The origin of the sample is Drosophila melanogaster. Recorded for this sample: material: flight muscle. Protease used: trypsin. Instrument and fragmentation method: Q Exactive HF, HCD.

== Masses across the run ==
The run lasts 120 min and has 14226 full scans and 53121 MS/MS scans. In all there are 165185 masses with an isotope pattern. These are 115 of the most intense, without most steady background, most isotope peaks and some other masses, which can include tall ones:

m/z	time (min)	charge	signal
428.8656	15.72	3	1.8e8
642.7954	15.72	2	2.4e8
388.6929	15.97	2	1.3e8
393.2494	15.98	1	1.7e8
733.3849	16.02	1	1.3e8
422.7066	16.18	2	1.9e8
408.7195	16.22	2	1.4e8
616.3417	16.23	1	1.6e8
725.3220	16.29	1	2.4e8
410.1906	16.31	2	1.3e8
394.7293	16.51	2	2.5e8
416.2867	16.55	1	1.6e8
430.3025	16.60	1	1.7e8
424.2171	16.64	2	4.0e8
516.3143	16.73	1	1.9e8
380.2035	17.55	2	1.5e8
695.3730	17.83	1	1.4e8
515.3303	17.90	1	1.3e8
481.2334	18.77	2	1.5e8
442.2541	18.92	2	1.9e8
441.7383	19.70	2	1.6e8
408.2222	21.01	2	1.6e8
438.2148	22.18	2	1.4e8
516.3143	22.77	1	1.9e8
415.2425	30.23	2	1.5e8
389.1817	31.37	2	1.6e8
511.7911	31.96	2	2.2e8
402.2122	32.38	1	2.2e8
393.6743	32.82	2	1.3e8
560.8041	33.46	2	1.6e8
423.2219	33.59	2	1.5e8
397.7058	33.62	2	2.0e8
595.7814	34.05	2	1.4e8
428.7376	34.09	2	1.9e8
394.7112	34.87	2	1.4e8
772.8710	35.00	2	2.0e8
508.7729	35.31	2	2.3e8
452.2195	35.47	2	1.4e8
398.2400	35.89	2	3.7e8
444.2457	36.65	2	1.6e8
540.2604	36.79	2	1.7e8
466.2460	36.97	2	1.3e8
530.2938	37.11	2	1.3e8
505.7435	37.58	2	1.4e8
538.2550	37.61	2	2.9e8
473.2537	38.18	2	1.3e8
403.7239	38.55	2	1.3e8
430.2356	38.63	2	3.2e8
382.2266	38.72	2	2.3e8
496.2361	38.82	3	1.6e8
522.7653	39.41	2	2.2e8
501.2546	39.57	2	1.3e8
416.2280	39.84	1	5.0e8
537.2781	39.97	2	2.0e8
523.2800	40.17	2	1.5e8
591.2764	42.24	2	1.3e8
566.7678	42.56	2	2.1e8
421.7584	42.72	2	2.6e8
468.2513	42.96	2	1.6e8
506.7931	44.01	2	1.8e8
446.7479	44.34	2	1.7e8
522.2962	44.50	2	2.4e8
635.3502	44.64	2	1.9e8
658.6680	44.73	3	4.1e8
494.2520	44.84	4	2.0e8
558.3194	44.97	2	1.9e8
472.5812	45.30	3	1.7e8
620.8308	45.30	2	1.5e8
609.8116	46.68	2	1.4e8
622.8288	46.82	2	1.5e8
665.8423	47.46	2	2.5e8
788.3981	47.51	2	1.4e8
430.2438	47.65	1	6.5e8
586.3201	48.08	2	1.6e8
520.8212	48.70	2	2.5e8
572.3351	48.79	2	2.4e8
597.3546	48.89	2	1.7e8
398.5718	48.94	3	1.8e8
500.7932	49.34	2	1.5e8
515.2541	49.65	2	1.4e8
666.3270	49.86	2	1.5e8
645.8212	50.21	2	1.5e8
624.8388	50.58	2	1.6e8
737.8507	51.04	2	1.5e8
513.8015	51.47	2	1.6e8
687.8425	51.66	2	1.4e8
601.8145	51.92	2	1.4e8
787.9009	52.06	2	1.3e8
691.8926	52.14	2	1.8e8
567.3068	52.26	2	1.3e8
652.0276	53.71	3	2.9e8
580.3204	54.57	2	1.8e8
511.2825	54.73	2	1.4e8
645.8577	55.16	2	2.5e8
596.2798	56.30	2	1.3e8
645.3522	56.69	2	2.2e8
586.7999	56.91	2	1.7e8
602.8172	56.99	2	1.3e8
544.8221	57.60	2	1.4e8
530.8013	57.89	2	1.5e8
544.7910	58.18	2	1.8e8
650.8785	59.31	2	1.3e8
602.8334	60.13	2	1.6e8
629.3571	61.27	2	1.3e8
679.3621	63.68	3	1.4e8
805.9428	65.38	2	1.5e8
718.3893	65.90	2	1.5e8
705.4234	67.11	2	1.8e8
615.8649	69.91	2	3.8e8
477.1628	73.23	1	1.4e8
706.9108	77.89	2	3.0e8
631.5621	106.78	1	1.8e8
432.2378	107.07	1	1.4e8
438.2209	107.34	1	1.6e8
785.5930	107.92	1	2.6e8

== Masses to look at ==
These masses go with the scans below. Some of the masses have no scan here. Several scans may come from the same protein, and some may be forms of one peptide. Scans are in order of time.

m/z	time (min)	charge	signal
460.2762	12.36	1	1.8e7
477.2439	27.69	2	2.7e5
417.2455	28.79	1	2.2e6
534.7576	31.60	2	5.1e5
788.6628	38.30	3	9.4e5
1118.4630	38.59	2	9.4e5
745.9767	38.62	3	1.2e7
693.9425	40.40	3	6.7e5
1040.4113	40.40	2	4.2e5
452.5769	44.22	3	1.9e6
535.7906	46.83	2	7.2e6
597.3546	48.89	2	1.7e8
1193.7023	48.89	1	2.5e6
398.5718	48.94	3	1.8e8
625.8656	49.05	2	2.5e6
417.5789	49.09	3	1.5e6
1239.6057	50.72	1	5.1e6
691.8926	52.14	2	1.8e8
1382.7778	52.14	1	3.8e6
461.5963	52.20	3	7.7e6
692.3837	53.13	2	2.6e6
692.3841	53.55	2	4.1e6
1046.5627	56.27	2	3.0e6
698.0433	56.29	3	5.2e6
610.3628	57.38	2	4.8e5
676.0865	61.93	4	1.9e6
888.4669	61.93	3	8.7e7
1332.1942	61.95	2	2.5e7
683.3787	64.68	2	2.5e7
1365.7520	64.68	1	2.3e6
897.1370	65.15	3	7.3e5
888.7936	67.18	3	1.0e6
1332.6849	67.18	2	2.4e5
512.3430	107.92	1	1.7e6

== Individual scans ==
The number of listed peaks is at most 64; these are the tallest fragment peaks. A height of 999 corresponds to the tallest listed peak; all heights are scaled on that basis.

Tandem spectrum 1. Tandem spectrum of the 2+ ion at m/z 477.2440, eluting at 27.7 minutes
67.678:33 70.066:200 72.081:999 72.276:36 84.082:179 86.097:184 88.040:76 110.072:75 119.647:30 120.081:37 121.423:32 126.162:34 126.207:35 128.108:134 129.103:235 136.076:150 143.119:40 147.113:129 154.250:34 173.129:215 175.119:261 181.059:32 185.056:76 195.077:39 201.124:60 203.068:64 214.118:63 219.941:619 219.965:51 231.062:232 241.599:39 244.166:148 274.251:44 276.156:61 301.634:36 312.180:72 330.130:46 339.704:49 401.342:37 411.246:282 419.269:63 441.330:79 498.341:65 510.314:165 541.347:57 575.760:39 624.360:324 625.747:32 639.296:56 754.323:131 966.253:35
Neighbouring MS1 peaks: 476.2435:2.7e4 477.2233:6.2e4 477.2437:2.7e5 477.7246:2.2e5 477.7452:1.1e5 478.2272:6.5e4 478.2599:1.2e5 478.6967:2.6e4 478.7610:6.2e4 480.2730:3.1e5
Interpretation: DDVNVVHR
Posterior probability: 99%
Source protein: Fat-body protein 1 (Fbp1, Q04691)
Peak assignments:
mz,ion
72.08,imm V
624.36,y5
411.25,y3
175.12,y1
231.06,b2
510.31,y4
88.04,a1
110.07,imm H
312.18,y2
203.07,a2
214.12,int. VN
330.13,b3

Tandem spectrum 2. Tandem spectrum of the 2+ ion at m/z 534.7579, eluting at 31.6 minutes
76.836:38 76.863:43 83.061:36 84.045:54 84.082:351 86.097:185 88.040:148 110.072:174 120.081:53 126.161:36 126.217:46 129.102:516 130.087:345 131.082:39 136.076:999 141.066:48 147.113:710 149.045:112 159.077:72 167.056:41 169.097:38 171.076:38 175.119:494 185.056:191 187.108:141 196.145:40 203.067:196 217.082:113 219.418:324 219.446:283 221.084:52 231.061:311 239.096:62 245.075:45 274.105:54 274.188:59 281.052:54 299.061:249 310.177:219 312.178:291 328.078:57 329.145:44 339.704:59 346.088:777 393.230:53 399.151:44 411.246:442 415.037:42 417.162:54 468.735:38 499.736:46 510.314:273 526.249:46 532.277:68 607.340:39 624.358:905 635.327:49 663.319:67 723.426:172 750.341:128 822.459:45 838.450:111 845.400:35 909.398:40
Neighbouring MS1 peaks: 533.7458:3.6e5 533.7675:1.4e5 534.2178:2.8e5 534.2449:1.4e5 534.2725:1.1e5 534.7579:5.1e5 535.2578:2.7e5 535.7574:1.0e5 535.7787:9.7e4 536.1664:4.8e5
Relative to scan 1, this peptide measures about 115.03 Da heavier. Recurring here: that scan's b2, y1, y2, y3, y4 and y5.
Interpretation: DDDVNVVHR
Posterior probability: 99%
Source protein: Fat-body protein 1 (Fbp1, Q04691)
Peak assignments:
mz,ion
624.36,y5
346.09,b3
175.12,y1
411.25,y3
231.06,b2
312.18,y2
510.31,y4
203.07,a2
110.07,imm H
723.43,y6
88.04,a1
838.45,y7
328.08,b3-18
526.25,p-17(2+)
329.15,int. DVN
468.74,y8-17(2+)

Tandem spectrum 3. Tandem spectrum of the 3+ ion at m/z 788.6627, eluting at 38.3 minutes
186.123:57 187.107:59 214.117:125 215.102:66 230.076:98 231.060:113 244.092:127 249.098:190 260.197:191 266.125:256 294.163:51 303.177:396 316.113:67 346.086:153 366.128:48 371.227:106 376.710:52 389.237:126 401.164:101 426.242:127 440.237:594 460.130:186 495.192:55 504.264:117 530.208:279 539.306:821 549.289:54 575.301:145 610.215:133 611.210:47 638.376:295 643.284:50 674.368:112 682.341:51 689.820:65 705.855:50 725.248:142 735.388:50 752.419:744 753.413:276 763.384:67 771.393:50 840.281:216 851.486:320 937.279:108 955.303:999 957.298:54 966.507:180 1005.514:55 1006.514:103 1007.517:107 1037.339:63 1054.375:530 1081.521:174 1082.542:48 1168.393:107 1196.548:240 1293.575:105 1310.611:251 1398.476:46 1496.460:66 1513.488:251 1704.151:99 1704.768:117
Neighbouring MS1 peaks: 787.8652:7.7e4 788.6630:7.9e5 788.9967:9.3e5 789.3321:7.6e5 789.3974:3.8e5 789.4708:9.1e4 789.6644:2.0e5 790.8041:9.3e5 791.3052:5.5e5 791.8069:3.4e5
Interpretation: HQNDDDDDVNDDDVNVVHRQ
Posterior probability: 99%
Source protein: Fat-body protein 1 (Fbp1, Q04691)
Peak assignments:
mz,ion
955.30,b8
539.31,y4
752.42,y6
440.24,y3
1054.38,b9
303.18,y2
851.49,y7
638.38,y5
266.13,b2
1310.61,y11
1513.49,b13
1196.55,y10
840.28,b7
249.10,b2-17
460.13,int. NDDD
966.51,y8
1081.52,y9
346.09,int. DDD
725.25,b6
610.22,b5
426.24,y7(2+)
214.12,int. VN
231.06,int. DD
937.28,b8-18
1168.39,b10
1293.58,y11-17
230.08,int. ND
215.10,int. DV
1496.46,b13-17
1037.34,b9-17
187.11,int. DV-28
186.12,int. VN-28
495.19,b4
376.71,y6(2+)
735.39,y6-17
1398.48,b12

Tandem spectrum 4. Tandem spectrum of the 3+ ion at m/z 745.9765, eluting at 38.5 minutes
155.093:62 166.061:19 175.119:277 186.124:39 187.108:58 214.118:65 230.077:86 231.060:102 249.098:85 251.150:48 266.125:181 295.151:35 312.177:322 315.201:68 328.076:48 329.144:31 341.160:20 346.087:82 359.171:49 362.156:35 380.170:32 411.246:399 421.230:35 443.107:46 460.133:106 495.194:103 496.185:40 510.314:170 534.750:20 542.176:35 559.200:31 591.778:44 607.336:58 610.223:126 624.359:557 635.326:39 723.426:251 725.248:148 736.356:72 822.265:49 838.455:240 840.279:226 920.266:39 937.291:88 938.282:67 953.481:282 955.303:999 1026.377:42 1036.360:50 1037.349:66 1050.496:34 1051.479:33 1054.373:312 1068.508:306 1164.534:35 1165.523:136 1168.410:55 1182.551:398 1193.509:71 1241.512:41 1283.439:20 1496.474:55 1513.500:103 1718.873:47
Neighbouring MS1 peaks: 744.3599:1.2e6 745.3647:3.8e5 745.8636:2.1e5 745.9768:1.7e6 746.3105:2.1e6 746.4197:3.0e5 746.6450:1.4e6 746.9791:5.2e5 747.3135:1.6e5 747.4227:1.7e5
Against scan 3, this peptide measures about 128.06 Da lighter. Shared peaks include that scan's b4, b5, b6, b7, b8, b9, b10 and b13. Moved by the same mass: that scan's y2 to 175.12 (y1 here), y3 to 312.18 (y2 here), y4 to 411.25 (y3 here), y5 to 510.31 (y4 here), y6 to 624.36 (y5 here).
Interpretation: HQNDDDDDVNDDDVNVVHR
Posterior probability: 99%
Source protein: Fat-body protein 1 (Fbp1, Q04691)
Peak assignments:
mz,ion
955.30,b8
624.36,y5
411.25,y3
1182.55,y10
312.18,y2
1054.37,b9
1068.51,y9
953.48,y8
175.12,y1
723.43,y6
838.46,y7
840.28,b7
266.13,b2
510.31,y4
725.25,b6
1165.52,y10-17
610.22,b5
460.13,int. NDDD
495.19,b4
1513.50,b13
231.06,int. DD
937.29,b8-18
230.08,int. ND
249.10,b2-17
346.09,int. DDD
938.28,b8-17
1037.35,b9-17
214.12,int. VN
607.34,y5-17
1496.47,b13-17
1168.41,b10
1036.36,b9-18
822.27,b7-18
591.78,y10(2+)
1026.38,a9
186.12,int. VN-28
295.15,y2-17
1164.53,y10-18
362.16,b3-18
1050.50,y9-18
1051.48,y9-17
380.17,b3
329.14,int. DVN
1283.44,b11

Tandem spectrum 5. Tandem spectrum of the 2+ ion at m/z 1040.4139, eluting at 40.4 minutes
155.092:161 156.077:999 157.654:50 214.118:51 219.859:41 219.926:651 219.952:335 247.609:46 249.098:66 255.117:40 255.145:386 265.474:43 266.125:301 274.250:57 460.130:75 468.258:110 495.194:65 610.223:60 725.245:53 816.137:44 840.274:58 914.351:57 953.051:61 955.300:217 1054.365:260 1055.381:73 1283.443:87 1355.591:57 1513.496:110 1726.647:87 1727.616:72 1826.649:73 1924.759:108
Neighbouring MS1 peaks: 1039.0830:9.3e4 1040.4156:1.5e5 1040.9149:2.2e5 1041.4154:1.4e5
Against scan 4, this peptide measures about 156.09 Da lighter. Shared peaks include scan 4's b4, b5, b6, b7, b8, b9, b11 and b13. Shifted by that mass: that scan's y2 to 156.08 (y1 here), y3 to 255.15 (y2 here), y5 to 468.26 (y4 here).
Interpretation: HQNDDDDDVNDDDVNVVH
Posterior probability: 99%
Source protein: Fat-body protein 1 (Fbp1, Q04691)
Peak assignments:
mz,ion
156.08,y1
255.15,y2
266.13,b2
1054.37,b9
955.30,b8
1513.50,b13
468.26,y4
1924.76,b17
1283.44,b11
460.13,int. NDDD
249.10,b2-17
495.19,b4
610.22,b5
840.27,b7
725.25,b6
214.12,int. VN

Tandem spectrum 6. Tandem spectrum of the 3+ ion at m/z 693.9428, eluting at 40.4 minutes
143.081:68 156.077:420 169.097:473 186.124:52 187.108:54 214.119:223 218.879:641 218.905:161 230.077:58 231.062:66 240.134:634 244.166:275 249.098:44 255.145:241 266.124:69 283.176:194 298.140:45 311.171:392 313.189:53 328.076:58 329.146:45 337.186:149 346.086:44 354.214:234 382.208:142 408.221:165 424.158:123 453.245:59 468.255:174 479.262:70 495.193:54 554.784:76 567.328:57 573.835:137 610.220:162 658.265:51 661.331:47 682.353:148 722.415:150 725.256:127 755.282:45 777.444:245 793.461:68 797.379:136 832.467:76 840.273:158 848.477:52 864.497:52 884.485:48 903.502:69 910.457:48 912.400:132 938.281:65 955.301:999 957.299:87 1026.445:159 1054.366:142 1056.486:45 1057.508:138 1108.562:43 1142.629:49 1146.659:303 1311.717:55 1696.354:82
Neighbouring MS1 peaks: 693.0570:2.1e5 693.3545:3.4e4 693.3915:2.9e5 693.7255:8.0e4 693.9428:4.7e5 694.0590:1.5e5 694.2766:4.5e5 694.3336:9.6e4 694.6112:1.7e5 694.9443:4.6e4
The same neutral mass as scan 5, at another charge and at about the same time. Shared peaks include scan 5's b5, b6, b7, b8, b9, y1, y2 and y4.
Interpretation: HQNDDDDDVNDDDVNVVH
Posterior probability: 99%
Source protein: Fat-body protein 1 (Fbp1, Q04691)
Peak assignments:
mz,ion
955.30,b8
156.08,y1
255.15,y2
354.21,y3
468.26,y4
610.22,b5
1026.45,y9
840.27,b7
682.35,y6
1054.37,b9
797.38,y7
912.40,y8
725.26,b6
266.12,b2
938.28,b8-17
567.33,y5
495.19,b4
313.19,int. VNV
329.15,int. DVN
346.09,int. DDD
249.10,b2-17

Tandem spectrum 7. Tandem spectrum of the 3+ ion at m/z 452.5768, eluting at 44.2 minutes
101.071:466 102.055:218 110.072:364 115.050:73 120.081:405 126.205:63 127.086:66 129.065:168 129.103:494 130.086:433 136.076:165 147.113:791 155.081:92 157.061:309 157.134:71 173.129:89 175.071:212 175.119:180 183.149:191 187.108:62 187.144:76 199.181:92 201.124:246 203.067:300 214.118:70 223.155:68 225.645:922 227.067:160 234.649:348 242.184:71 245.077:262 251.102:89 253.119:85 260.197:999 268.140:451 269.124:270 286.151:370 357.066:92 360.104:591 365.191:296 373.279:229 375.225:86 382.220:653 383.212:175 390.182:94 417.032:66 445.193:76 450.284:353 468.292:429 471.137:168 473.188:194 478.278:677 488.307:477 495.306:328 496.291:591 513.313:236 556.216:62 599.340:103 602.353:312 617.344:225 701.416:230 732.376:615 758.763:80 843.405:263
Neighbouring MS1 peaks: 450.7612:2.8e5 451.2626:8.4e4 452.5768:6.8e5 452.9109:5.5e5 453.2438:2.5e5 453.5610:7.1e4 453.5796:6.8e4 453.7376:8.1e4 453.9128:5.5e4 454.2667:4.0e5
Interpretation: ERPIQDEDILK
Posterior probability: 99%
Source protein: Fat-body protein 1 (Fbp1, Q04691)
Peak assignments:
mz,ion
260.20,y2
147.11,y1
478.28,b4-18
732.38,y6
496.29,b4
360.10,int. DED
129.10,y1-18
488.31,y4
101.07,imm Q
268.14,b2-18
130.09,y1-17
468.29,a4
286.15,b2
495.31,int. RPIQ
365.19,b3-18
269.12,b2-17
843.41,y7-17
245.08,int. DE
373.28,y3
617.34,y5
102.06,a1
473.19,int. DEDI
227.07,int. DE-18
599.34,y5-18
187.14,y3(2+)
242.18,y2-18

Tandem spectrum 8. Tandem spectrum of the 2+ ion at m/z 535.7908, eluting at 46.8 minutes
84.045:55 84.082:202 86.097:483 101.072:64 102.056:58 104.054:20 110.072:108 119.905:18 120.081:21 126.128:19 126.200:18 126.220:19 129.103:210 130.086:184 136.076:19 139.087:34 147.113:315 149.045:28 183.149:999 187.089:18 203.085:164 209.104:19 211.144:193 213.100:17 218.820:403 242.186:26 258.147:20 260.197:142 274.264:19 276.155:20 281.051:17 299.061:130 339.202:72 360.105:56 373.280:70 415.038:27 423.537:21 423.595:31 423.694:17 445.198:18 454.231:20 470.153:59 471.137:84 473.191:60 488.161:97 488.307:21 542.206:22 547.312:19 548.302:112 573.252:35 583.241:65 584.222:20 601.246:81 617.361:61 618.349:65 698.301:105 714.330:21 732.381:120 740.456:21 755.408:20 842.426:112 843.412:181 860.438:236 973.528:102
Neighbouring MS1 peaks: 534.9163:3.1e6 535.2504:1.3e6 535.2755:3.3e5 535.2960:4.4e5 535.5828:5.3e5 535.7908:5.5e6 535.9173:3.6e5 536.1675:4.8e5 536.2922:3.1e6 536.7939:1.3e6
Against scan 7, the neutral mass is about 285.14 Da lighter. The peaks in common include scan 7's y1, y2, y3, y4 and y6. Shifted by that mass: that scan's b4 to 211.14 (b2 here).
Interpretation: PIQDEDILK
Posterior probability: 99%
Source protein: Fat-body protein 1 (Fbp1, Q04691)
Peak assignments:
mz,ion
183.15,a2
86.10,imm L/I
147.11,y1
860.44,y7
129.10,y1-18
84.08,imm K-17
211.14,b2
130.09,y1-17
843.41,y7-17
260.20,y2
732.38,y6
842.43,y7-18
698.30,b6
973.53,y8
488.16,int. QDED
339.20,b3
373.28,y3
101.07,imm Q
473.19,int. DEDI
102.06,imm E
360.11,int. DED
84.05,imm E-18
242.19,y2-18
488.31,y4
454.23,b4

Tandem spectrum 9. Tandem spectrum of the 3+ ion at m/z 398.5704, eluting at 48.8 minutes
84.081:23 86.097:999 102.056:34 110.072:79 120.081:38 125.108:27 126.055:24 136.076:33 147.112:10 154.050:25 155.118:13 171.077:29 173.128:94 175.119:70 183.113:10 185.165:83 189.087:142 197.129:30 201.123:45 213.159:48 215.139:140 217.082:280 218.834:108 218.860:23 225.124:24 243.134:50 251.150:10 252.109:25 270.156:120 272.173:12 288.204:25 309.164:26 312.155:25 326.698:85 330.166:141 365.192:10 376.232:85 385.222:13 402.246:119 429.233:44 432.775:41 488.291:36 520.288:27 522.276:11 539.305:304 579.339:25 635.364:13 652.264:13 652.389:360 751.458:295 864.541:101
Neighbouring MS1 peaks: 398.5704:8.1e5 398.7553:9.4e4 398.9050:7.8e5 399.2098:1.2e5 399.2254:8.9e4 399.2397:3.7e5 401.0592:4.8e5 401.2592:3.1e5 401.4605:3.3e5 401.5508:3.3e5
Interpretation: LSEIVLHNLR
Posterior probability: 99%
Source protein: Fat-body protein 1 (Fbp1, Q04691)
Peak assignments:
mz,ion
86.10,imm L/I
652.39,y5
539.31,y4
751.46,y6
217.08,int. SE
189.09,int. SE-28
330.17,b3
215.14,int. EI-28
270.16,y4(2+)
402.25,y3
864.54,y7
173.13,a2
376.23,y6(2+)
326.70,y5(2+)
185.17,int. IV-28
110.07,imm H
175.12,y1
243.13,int. EI
213.16,int. IV
201.12,b2
429.23,int. SEIV
432.78,y7(2+)
488.29,y8-18(2+)
102.06,imm E
252.11,int. HN
312.16,b3-18
288.20,y2
225.12,int. EI-18
635.36,y5-17
385.22,y3-17
522.28,y4-17
365.19,int. LHN
183.11,b2-18
251.15,int. LH

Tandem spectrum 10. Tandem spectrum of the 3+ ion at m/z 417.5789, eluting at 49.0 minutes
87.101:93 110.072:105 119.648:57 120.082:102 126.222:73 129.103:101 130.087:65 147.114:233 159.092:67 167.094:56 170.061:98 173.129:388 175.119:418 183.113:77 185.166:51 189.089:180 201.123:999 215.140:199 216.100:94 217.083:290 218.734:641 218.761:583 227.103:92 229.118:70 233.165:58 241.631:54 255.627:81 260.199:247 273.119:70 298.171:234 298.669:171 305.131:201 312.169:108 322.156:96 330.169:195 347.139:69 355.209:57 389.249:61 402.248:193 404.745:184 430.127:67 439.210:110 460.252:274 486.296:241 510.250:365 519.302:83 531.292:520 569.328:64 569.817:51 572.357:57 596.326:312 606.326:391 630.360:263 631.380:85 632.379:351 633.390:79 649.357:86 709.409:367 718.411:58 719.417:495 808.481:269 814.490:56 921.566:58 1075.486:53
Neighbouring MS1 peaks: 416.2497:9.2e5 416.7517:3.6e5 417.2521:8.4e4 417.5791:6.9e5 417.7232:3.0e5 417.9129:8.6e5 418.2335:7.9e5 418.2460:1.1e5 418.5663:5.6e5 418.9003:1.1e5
Relative to scan 9, the neutral mass is about 57.03 Da heavier. Recurring here: that scan's b2, b3, y1 and y3. Shifted by that mass, divided by the ion's charge: scan 9's y4 to 596.33, y4(2+) to 298.67, y5 to 709.41, y5(2+) to 355.21, y6 to 808.48.
Interpretation: LSEIVLH[+57.0215]NLR
Posterior probability: 90%
Source protein: Fat-body protein 1 (Fbp1, Q04691)
Peak assignments:
mz,ion
201.12,b2
175.12,y1
173.13,a2
709.41,y5
596.33,y4
808.48,y6
330.17,b3
402.25,y3
404.75,y6(2+)
298.67,y4(2+)
110.07,imm H
183.11,b2-18
569.33,y9(2+)
921.57,y7
355.21,y5(2+)

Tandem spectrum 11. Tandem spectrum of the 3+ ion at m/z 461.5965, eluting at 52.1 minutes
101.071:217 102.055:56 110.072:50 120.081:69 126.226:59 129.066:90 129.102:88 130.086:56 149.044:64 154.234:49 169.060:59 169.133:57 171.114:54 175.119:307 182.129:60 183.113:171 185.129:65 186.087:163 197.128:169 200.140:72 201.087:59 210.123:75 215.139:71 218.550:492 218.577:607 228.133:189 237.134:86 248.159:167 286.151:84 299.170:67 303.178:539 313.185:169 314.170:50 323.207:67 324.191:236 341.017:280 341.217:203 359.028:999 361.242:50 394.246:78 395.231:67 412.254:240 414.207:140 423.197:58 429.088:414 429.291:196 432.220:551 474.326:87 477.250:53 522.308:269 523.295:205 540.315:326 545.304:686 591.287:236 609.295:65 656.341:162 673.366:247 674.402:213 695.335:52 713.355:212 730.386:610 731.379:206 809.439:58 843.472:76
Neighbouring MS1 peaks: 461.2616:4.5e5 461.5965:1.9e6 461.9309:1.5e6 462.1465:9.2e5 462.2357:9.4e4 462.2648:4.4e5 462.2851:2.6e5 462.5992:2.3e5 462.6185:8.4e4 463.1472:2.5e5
Interpretation: QVLAQIGQIEQR
Posterior probability: 99%
Source protein: Fat-body protein 1 (Fbp1, Q04691)
Peak assignments:
mz,ion
545.30,y4
730.39,y6
432.22,y3
303.18,y2
540.32,b5
175.12,y1
522.31,b5-18
673.37,y5
412.25,b4
324.19,b3-17
101.07,a1
713.36,y6-17
523.30,b5-17
341.22,b3
228.13,b2
313.19,int. LAQ
186.09,int. GQ
656.34,y5-17
414.21,y3-18
286.15,y2-17
394.25,b4-18
843.47,y7
210.12,b2-18
200.14,a2
395.23,b4-17
299.17,int. QIG
323.21,b3-18
185.13,int. LA
102.06,imm E
171.11,int. IG

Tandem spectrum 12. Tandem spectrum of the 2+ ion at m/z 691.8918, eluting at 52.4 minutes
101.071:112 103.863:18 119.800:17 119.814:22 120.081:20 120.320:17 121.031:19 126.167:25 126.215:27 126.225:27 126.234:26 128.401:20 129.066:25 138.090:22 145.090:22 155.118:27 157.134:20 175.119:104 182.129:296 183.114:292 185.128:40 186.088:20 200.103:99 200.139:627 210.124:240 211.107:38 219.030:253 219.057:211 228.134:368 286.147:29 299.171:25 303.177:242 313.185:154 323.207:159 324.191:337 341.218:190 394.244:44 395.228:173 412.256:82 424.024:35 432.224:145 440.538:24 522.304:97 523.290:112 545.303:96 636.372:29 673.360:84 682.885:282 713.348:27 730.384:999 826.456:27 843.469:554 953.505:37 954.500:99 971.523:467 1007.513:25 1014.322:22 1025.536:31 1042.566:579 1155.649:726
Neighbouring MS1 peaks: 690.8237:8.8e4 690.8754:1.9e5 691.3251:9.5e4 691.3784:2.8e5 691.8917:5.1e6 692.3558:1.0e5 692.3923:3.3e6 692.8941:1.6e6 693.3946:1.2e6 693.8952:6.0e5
The same neutral mass as scan 11, at another charge and at about the same time. Shared peaks include scan 11's b4, y1, y2, y3, y4, y5, y6 and y7.
Interpretation: QVLAQIGQIEQR
Posterior probability: 99%
Source protein: Fat-body protein 1 (Fbp1, Q04691)
Peak assignments:
mz,ion
730.38,y6
1155.65,y10
200.14,a2
1042.57,y9
843.47,y7
971.52,y8
228.13,b2
324.19,b3-17
682.89,p-18(2+)
303.18,y2
210.12,b2-18
341.22,b3
395.23,b4-17
323.21,b3-18
313.19,int. LAQ
432.22,y3
101.07,a1
523.29,b5-17
175.12,y1
200.10,int. AQ
954.50,y8-17
522.30,b5-18
545.30,y4
673.36,y5
412.26,b4
394.24,b4-18
185.13,int. LA
211.11,b2-17
953.51,y8-18
1025.54,y9-17
636.37,b6-17
286.15,y2-17
713.35,y6-17
299.17,int. QIG
186.09,int. GQ
157.13,int. LA-28

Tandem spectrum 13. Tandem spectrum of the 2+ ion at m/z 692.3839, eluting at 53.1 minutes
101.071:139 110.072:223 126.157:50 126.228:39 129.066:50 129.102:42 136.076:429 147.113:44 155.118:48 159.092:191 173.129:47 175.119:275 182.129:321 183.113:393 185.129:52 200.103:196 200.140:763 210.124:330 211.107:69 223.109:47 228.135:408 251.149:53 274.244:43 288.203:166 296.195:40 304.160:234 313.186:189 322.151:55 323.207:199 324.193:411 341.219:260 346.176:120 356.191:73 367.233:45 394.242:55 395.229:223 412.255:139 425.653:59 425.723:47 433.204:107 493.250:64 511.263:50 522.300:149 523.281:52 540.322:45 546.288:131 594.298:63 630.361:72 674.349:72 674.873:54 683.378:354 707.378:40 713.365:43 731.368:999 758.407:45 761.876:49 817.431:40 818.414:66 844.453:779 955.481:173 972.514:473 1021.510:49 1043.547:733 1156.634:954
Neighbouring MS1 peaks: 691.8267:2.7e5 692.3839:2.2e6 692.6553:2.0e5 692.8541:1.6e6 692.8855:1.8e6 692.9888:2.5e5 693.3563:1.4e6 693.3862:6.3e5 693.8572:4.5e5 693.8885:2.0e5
Relative to scan 12, this peptide measures about 0.98 Da heavier. The peaks in common include scan 12's b2, b3, b4 and y1. Shifted by that mass: that scan's y2 to 304.16, y3 to 433.20, y4 to 546.29, y5 to 674.35, y6 to 731.37.
Interpretation: QVLAQIGQIEQ[+0.9840]R
Posterior probability: 99%
Source protein: Fat-body protein 1 (Fbp1, Q04691)
Peak assignments:
mz,ion
731.37,y6
1156.63,y10
844.45,y7
200.14,a2
1043.55,y9
972.51,y8
324.19,b3-17
228.14,b2
683.38,p-18(2+)
210.12,b2-18
175.12,y1
341.22,b3
304.16,y2
395.23,b4-17
323.21,b3-18
200.10,int. AQ
313.19,int. LAQ
955.48,y8-17
522.30,b5-18
412.26,b4
101.07,a1
546.29,y4
433.20,y3
674.35,y5
211.11,b2-17
394.24,b4-18
185.13,int. LA
713.37,y6-18

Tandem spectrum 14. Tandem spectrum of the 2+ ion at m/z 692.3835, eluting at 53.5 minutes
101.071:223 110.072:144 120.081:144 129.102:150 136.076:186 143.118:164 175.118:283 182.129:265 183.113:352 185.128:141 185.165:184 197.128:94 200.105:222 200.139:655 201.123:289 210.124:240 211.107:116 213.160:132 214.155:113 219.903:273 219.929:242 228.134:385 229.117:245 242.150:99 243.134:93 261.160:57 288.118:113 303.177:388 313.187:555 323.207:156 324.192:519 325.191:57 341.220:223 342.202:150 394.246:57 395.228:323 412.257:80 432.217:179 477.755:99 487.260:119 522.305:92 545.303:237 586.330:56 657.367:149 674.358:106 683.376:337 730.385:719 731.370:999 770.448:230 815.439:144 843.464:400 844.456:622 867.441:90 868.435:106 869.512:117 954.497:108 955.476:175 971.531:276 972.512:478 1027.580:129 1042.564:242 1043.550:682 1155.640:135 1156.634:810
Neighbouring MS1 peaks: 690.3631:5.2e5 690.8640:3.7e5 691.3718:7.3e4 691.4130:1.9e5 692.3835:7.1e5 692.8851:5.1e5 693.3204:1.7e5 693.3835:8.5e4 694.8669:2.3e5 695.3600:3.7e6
The same precursor as scan 13 and at about the same time. A modification may sit on another residue here, which would move the fragments between the two sites. The peaks in common include scan 13's b4, y1, y5, y6, y7, y8, y9 and y10.
Interpretation: QVLAQIGQ[+0.9840]IEQR
Posterior probability: 98%
Source protein: Fat-body protein 1 (Fbp1, Q04691)
Peak assignments:
mz,ion
731.37,y6
1156.63,y10
1043.55,y9
200.14,a2
844.46,y7
313.19,int. LAQ
324.19,b3-17
972.51,y8
303.18,y2
228.13,b2
683.38,p-18(2+)
395.23,b4-17
175.12,y1
210.12,b2-18
545.30,y4
101.07,a1
341.22,b3
200.11,int. AQ
185.17,int. VL-28
432.22,y3
955.48,y8-17
323.21,b3-18
185.13,int. LA
213.16,int. VL
211.11,b2-17
214.16,int. QI-28
954.50,y8-18
674.36,y5
477.76,y8-18(2+)
242.15,int. QI
243.13,int. Q[+0.9840]I
522.31,b5-18
412.26,b4
394.25,b4-18

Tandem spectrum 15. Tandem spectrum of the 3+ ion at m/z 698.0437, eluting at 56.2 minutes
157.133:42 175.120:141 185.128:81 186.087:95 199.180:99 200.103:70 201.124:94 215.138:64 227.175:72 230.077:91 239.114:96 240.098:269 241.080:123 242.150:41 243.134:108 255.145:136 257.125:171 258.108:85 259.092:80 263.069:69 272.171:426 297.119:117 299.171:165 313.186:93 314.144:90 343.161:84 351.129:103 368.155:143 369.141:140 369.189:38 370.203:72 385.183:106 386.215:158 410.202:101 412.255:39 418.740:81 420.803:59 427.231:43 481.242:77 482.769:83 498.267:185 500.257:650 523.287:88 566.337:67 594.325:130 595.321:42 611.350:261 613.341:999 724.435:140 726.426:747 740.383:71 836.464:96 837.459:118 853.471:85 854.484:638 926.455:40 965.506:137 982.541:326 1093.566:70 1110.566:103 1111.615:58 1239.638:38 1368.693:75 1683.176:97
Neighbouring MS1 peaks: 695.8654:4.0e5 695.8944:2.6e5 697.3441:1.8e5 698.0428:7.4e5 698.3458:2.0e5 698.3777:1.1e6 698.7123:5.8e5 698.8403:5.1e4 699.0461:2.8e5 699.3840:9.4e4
Interpretation: IAQGQLIEEQQQLINNPR
Posterior probability: 99%
Source protein: Fat-body protein 1 (Fbp1, Q04691)
Peak assignments:
mz,ion
613.34,y5
726.43,y6
500.26,y4
854.48,y7
272.17,y2
982.54,y8
240.10,int. EQ-18
611.35,b6
498.27,b5
257.13,int. QQ
299.17,int. GQL
386.22,y3
175.12,y1
724.44,b7
255.15,y2-17
594.33,b6-17
241.08,int. EE-18
837.46,y7-17
243.13,int. IE
385.18,int. QQQ
199.18,int. LI-28
186.09,int. QG
313.19,b3
314.14,int. QGQ
258.11,int. EQ
853.47,b8
185.13,b2
259.09,int. EE
481.24,b5-17
1368.69,y11
227.18,int. LI
200.10,int. AQ
215.14,int. IE-28
427.23,int. QGQL
157.13,a2
242.15,int. QL
412.26,int. GQLI
369.19,y3-17
1239.64,y10

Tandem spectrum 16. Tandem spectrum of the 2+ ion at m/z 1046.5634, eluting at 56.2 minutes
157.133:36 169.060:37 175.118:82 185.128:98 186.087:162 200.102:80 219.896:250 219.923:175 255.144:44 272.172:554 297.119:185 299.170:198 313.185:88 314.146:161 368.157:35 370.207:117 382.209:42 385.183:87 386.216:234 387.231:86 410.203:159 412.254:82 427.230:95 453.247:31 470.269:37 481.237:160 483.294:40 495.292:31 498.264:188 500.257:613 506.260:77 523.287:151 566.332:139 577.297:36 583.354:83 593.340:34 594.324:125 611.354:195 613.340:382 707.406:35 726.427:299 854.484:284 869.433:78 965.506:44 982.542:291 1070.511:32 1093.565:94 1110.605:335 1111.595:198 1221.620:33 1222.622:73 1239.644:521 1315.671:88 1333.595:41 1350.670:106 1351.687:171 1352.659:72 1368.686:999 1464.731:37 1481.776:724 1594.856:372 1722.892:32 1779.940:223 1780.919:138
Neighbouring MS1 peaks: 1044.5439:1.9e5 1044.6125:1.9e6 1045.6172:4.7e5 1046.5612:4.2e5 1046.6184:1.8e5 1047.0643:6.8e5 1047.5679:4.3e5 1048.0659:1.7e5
Same neutral mass as scan 15, in a different charge state and at about the same time. The peaks in common include scan 15's y3, y4, y5, y6, y7, y8, y10 and y11.
Interpretation: IAQGQLIEEQQQLINNPR
Posterior probability: 99%
Source protein: Fat-body protein 1 (Fbp1, Q04691)
Peak assignments:
mz,ion
1368.69,y11
1481.78,y12
500.26,y4
272.17,y2
1239.64,y10
613.34,y5
1594.86,y13
1110.61,y9
726.43,y6
982.54,y8
854.48,y7
386.22,y3
1779.94,y15
299.17,int. GQL
611.35,b6
498.26,b5
186.09,int. QG
314.15,int. QGQ
481.24,b5-17
594.32,b6-17
370.21,b4
1350.67,y11-18
185.13,b2
427.23,int. QGQL
1093.57,b10-17
313.19,b3
385.18,int. QQQ
583.35,a6
175.12,y1
412.25,int. GQLI
200.10,int. AQ
1222.62,y10-17
965.51,b9-17
255.14,y2-17
483.29,int. QQLI
1464.73,y12-17
470.27,a5
157.13,a2
707.41,b7-17
593.34,b6-18
1221.62,b11-17
1722.89,y14

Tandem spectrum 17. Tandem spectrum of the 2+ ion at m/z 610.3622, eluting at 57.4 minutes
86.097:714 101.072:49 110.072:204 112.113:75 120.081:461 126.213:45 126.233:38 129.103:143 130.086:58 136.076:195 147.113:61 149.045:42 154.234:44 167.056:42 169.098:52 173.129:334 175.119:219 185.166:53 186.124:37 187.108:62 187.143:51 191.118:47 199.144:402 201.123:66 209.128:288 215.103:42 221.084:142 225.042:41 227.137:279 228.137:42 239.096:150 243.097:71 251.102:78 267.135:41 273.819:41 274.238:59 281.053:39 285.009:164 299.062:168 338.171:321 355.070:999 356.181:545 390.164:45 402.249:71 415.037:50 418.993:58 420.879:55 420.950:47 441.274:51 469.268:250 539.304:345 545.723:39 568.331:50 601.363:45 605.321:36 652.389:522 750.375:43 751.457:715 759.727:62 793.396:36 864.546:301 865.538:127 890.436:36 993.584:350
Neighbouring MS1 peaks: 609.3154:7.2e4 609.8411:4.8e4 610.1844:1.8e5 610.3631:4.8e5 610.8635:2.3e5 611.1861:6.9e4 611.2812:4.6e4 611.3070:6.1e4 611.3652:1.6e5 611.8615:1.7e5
Relative to scan 9, this peptide measures about 26.02 Da heavier. Recurring here: that scan's y1, y3, y4, y5, y6 and y7. Shifted by that mass: that scan's b2 to 227.14, b3 to 356.18.
Interpretation: [+26.0157]-LSEIVLHNLR
Posterior probability: 85%
Competing matches: other [15%]
Source protein: Fat-body protein 1 (Fbp1, Q04691)
Peak assignments:
mz,ion
751.46,y6
86.10,imm L/I
356.18,b3
652.39,y5
199.14,a2
993.58,y8
539.30,y4
338.17,b3-18
864.55,y7
209.13,b2-18
227.14,b2
469.27,b4
175.12,y1
110.07,imm H
112.11,a1
402.25,y3
441.27,a4
568.33,b5
601.36,p-18(2+)
228.14,int. NL

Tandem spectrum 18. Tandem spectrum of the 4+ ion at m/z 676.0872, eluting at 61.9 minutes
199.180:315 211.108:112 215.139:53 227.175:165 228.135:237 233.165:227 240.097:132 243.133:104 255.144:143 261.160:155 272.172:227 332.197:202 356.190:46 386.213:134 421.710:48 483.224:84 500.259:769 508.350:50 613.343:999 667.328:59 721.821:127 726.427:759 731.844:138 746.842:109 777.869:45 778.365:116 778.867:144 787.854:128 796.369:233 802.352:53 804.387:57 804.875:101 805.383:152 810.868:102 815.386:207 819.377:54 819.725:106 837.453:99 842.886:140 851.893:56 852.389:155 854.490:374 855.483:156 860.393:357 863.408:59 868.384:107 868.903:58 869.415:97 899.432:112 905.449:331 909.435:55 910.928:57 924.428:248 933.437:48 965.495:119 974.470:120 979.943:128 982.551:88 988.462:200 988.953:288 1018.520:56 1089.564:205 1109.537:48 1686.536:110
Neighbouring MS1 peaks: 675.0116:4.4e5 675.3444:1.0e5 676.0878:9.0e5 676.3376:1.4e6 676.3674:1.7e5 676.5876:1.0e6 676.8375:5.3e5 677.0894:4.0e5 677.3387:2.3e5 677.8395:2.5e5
Interpretation: LNQESIAQGQLIEEQQQLINNPR and a calcium ion in place of two protons (+37.947 Da), position not fixed by the fragments
Posterior probability: 40%
Competing matches: other [60%]
Source protein: Fat-body protein 1 (Fbp1, Q04691), if the peptide is right
Peak assignments:
mz,ion
613.34,y5
500.26,y4
726.43,y6
854.49,y7
199.18,int. LI-28
228.14,b2
272.17,y2
227.18,int. LI
255.14,y2-17
386.21,y3
211.11,b2-17
837.45,y7-17
982.55,y8
483.22,y4-17
909.44,y15(2+)
356.19,b3

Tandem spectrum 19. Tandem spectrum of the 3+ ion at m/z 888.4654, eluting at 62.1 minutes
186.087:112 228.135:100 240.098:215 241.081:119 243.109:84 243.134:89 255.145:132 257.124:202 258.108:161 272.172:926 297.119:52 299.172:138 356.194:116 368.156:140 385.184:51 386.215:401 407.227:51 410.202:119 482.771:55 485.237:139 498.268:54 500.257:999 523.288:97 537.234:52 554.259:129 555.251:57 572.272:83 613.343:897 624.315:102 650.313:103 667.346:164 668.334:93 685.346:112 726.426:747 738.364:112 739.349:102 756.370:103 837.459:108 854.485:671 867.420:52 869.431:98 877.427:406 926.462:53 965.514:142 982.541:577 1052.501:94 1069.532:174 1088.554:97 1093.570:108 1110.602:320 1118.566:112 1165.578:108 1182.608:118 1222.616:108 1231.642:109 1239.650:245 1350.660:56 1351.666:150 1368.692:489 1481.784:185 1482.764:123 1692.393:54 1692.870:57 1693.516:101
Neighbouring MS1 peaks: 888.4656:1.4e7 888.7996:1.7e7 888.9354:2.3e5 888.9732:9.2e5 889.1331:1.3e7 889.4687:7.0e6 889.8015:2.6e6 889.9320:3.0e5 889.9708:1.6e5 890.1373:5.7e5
Relative to scan 16, this peptide measures about 571.26 Da heavier. Recurring here: that scan's y5, y6, y7, y8, y9, y10, y11 and y12. Shifted by that mass: scan 16's b5 to 1069.53 (b10 here), b6 to 1182.61 (b11 here).
Interpretation: LNQESIAQGQLIEEQQQLINNPR
Posterior probability: 99%
Source protein: Fat-body protein 1 (Fbp1, Q04691)
Peak assignments:
mz,ion
500.26,y4
272.17,y2
613.34,y5
726.43,y6
854.49,y7
982.54,y8
1368.69,y11
386.22,y3
1110.60,y9
1239.65,y10
240.10,int. QE-18
257.12,int. QQ
1481.78,y12
1069.53,b10
667.35,b6-18
258.11,int. QE
1351.67,y11-17
965.51,y8-17
485.24,b4
299.17,int. GQL
255.15,y2-17
554.26,b5-18
1182.61,b11
356.19,b3
186.09,int. QG
685.35,b6
1093.57,y9-17
837.46,y7-17
1222.62,y10-17
1165.58,b11-17
228.14,b2
1052.50,b10-17
668.33,b6-17
243.13,int. IE
243.11,int. NQ
572.27,b5
1350.66,y11-18
498.27,int. QQQL
867.42,b8-17
385.18,int. QQQ

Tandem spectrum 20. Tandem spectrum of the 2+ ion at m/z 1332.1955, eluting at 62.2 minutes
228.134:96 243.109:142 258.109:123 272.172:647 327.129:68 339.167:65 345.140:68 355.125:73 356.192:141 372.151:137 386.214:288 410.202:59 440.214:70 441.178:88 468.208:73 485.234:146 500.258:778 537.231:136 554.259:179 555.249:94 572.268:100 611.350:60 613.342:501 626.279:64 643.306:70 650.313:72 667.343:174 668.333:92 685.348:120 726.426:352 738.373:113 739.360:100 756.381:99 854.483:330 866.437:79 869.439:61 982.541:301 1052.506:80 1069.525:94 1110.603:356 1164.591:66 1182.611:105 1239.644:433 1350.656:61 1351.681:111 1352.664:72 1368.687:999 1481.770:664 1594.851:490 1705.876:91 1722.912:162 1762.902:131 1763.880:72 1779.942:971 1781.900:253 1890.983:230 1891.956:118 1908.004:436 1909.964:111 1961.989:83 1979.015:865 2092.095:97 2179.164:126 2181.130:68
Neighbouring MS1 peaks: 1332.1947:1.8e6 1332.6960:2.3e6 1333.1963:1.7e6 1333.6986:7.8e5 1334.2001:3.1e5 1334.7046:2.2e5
Same neutral mass as scan 19, in a different charge state and at about the same time. Recurring here: that scan's y5, y6, y7, y8, y9, y10, y11 and y12.
Interpretation: LNQESIAQGQLIEEQQQLINNPR
Posterior probability: 99%
Source protein: Fat-body protein 1 (Fbp1, Q04691)
Peak assignments:
mz,ion
1368.69,y11
1779.94,y15
1979.02,y17
500.26,y4
1481.77,y12
272.17,y2
613.34,y5
1594.85,y13
1908.00,y16
1239.64,y10
1110.60,y9
726.43,y6
854.48,y7
982.54,y8
386.21,y3
554.26,b5-18
667.34,b6-18
1722.91,y14
485.23,b4
243.11,int. NQ
356.19,b3
372.15,int. NQE
1762.90,y15-17
2179.16,y19
258.11,int. QE
685.35,b6
738.37,b7-18
1182.61,b11
572.27,b5
739.36,b7-17
228.13,b2
1069.53,b10
1705.88,y14-17
1961.99,y17-17
1052.51,b10-17
866.44,b8-18
468.21,b4-17
327.13,int. QES-18
345.14,int. QES
1164.59,b11-18
339.17,b3-17

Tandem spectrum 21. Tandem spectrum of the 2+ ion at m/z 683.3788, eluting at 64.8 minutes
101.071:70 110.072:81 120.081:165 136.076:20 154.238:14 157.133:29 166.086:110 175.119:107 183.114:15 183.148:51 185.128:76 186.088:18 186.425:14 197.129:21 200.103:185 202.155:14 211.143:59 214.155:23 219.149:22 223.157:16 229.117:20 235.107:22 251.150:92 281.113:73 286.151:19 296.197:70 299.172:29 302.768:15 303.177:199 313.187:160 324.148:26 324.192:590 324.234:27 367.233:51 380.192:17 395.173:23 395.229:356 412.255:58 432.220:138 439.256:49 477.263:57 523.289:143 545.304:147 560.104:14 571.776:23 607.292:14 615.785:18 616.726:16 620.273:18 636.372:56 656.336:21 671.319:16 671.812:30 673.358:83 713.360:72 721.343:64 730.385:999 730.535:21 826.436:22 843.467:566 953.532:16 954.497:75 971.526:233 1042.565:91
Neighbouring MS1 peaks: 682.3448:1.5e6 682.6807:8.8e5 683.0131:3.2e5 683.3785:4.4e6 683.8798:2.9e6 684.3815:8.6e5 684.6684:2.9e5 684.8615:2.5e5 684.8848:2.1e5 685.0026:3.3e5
Relative to scan 11, this peptide measures about 17.02 Da lighter. Shared peaks include scan 11's y1, y2, y3, y4, y5, y6 and y7. Shifted by that mass: scan 11's b3 to 324.19, b4 to 395.23, b5 to 523.29.
Interpretation: [-17.0265]-QVLAQIGQIEQR
Posterior probability: 99%
Source protein: Fat-body protein 1 (Fbp1, Q04691)
Peak assignments:
mz,ion
730.39,y6
324.19,b3
843.47,y7
395.23,b4
971.53,y8
303.18,y2
200.10,int. AQ
313.19,int. LAQ
545.30,y4
523.29,b5
432.22,y3
175.12,y1
1042.57,y9
673.36,y5
185.13,int. LA
954.50,y8-17
713.36,y6-17
101.07,imm Q
296.20,a3
412.26,int. VLAQ
477.26,y8-18(2+)
636.37,b6
367.23,a4
157.13,int. LA-28
299.17,int. QIG
826.44,y7-17
656.34,y5-17
286.15,y2-17
186.09,int. GQ
183.11,a2

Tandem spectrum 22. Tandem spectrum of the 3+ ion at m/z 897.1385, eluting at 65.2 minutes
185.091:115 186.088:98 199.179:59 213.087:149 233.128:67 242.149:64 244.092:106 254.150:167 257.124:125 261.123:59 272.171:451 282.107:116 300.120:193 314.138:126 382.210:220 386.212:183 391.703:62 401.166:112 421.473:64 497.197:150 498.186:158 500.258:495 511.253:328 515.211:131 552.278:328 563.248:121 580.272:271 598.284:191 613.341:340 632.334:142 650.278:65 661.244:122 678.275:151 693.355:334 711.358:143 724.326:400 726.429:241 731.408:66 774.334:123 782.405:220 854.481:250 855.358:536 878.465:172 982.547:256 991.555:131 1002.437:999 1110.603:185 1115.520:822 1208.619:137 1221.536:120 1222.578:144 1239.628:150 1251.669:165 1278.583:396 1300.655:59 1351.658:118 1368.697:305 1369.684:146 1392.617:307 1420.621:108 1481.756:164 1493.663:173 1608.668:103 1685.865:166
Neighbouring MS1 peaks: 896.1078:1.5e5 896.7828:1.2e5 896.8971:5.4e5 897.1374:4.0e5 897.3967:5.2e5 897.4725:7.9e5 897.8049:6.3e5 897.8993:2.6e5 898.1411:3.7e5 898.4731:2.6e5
Relative to scan 20, this peptide measures about 26.02 Da heavier. Shared peaks include that scan's y5, y6, y7, y8, y9, y10, y11 and y12. Shifted by that mass: that scan's b2 to 254.15, b3 to 382.21, b4 to 511.25, b5 to 598.28, b6 to 711.36.
Interpretation: [+26.0157]-LNQESIAQGQLIEEQQQLINNPR
Posterior probability: 90%
Source protein: Fat-body protein 1 (Fbp1, Q04691)
Peak assignments:
mz,ion
500.26,y4
272.17,y2
613.34,y5
693.36,b6-18
511.25,b4
1368.70,y11
580.27,b5-18
982.55,y8
854.48,y7
726.43,y6
782.41,b7
382.21,b3
598.28,b5
1110.60,y9
386.21,y3
254.15,b2
1481.76,y12
1239.63,y10
711.36,b6
1208.62,b11
515.21,int. EEQQ
257.12,int. AQG
1351.66,y11-17

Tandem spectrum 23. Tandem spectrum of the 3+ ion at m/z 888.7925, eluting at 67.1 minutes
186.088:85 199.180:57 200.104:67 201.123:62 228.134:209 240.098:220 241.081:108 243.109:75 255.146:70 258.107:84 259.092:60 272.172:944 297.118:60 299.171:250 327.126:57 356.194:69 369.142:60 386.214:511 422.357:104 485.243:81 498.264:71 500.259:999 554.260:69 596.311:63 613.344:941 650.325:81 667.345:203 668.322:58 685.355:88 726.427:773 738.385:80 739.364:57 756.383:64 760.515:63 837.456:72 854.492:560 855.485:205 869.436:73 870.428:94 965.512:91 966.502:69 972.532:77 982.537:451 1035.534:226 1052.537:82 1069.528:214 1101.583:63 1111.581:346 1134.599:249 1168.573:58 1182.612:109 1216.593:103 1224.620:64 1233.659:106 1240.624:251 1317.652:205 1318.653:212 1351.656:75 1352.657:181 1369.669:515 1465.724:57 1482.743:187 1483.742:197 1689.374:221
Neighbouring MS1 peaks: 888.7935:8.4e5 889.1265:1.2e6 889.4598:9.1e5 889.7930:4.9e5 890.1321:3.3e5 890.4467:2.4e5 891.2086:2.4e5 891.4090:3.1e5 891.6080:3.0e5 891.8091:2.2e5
Compared with scan 20, this peptide measures about 0.98 Da heavier. Recurring here: that scan's b11, y2, y3, y4, y5, y6, y7 and y8. Shifted by that mass: that scan's y9 to 1111.58, y10 to 1240.62, y11 to 1369.67, y12 to 1482.74.
Interpretation: LNQESIAQGQLIEEQ[+0.9840]QQLINNPR
Posterior probability: 95%
Source protein: Fat-body protein 1 (Fbp1, Q04691)
Peak assignments:
mz,ion
500.26,y4
272.17,y2
613.34,y5
726.43,y6
854.49,y7
1369.67,y11
386.21,y3
982.54,y8
1111.58,y9
1240.62,y10
299.17,int. GQL
240.10,int. QE-18
1069.53,b10
228.13,b2
667.35,b6-18
1483.74,y12 isotope
1482.74,y12
1352.66,y11-17
1182.61,b11
241.08,int. EE-18
965.51,y8-17
685.36,b6
186.09,int. QG
258.11,int. QE
485.24,b4
738.39,b7-18
243.11,int. NQ
1351.66,y11-18
837.46,y7-17
255.15,y2-17
554.26,b5-18
356.19,b3
200.10,int. AQ
756.38,b7
596.31,y5-17
201.12,int. SI
259.09,int. EE
668.32,b6-17
739.36,b7-17
1465.72,y12-17

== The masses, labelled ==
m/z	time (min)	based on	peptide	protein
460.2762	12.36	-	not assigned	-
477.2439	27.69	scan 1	DDVNVVHR	Fbp1
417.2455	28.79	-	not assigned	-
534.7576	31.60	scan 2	DDDVNVVHR	Fbp1
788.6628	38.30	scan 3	HQNDDDDDVNDDDVNVVHRQ	Fbp1
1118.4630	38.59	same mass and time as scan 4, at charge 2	HQNDDDDDVNDDDVNVVHR	Fbp1
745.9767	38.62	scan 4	HQNDDDDDVNDDDVNVVHR	Fbp1
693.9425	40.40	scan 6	HQNDDDDDVNDDDVNVVH	Fbp1
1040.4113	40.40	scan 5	HQNDDDDDVNDDDVNVVH	Fbp1
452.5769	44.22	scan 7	ERPIQDEDILK	Fbp1
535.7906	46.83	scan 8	PIQDEDILK	Fbp1
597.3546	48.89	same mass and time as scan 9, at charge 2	LSEIVLHNLR	Fbp1
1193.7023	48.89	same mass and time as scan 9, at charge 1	LSEIVLHNLR	Fbp1
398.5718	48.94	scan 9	LSEIVLHNLR	Fbp1
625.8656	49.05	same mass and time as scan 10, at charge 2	LSEIVLH[+57.0215]NLR	Fbp1
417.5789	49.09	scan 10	LSEIVLH[+57.0215]NLR	Fbp1
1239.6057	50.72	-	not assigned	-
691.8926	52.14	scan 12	QVLAQIGQIEQR	Fbp1
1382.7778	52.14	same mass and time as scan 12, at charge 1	QVLAQIGQIEQR	Fbp1
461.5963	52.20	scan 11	QVLAQIGQIEQR	Fbp1
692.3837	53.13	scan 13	QVLAQIGQIEQ[+0.9840]R	Fbp1
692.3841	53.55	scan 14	QVLAQIGQ[+0.9840]IEQR	Fbp1
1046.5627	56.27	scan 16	IAQGQLIEEQQQLINNPR	Fbp1
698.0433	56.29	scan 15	IAQGQLIEEQQQLINNPR	Fbp1
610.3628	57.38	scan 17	[+26.0157]-LSEIVLHNLR	Fbp1
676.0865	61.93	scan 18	LNQESIAQGQLIEEQQQLINNPR + a calcium ion in place of two protons (+37.947 Da) (site open) (only a guess)	Fbp1, if the peptide is right
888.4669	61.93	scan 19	LNQESIAQGQLIEEQQQLINNPR	Fbp1
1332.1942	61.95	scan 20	LNQESIAQGQLIEEQQQLINNPR	Fbp1
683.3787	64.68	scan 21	[-17.0265]-QVLAQIGQIEQR	Fbp1
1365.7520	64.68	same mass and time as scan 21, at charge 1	[-17.0265]-QVLAQIGQIEQR	Fbp1
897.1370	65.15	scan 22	[+26.0157]-LNQESIAQGQLIEEQQQLINNPR	Fbp1
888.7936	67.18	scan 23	LNQESIAQGQLIEEQ[+0.9840]QQLINNPR	Fbp1
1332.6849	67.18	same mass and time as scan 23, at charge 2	LNQESIAQGQLIEEQ[+0.9840]QQLINNPR	Fbp1
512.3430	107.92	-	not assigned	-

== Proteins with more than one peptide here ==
- Scans 1, 2, 3, 4, 5, 6, 7, 8, 9, 10, 11, 12, 13, 14, 15, 16, 17, 19, 20, 21, 22 and 23: 11 peptides of Fat-body protein 1 (Fbp1, Q04691). These scans cover residues 536-546, 577-596, 614-623, 629-651 and 674-685 of its 1029 residues. Scan 18 may belong here too.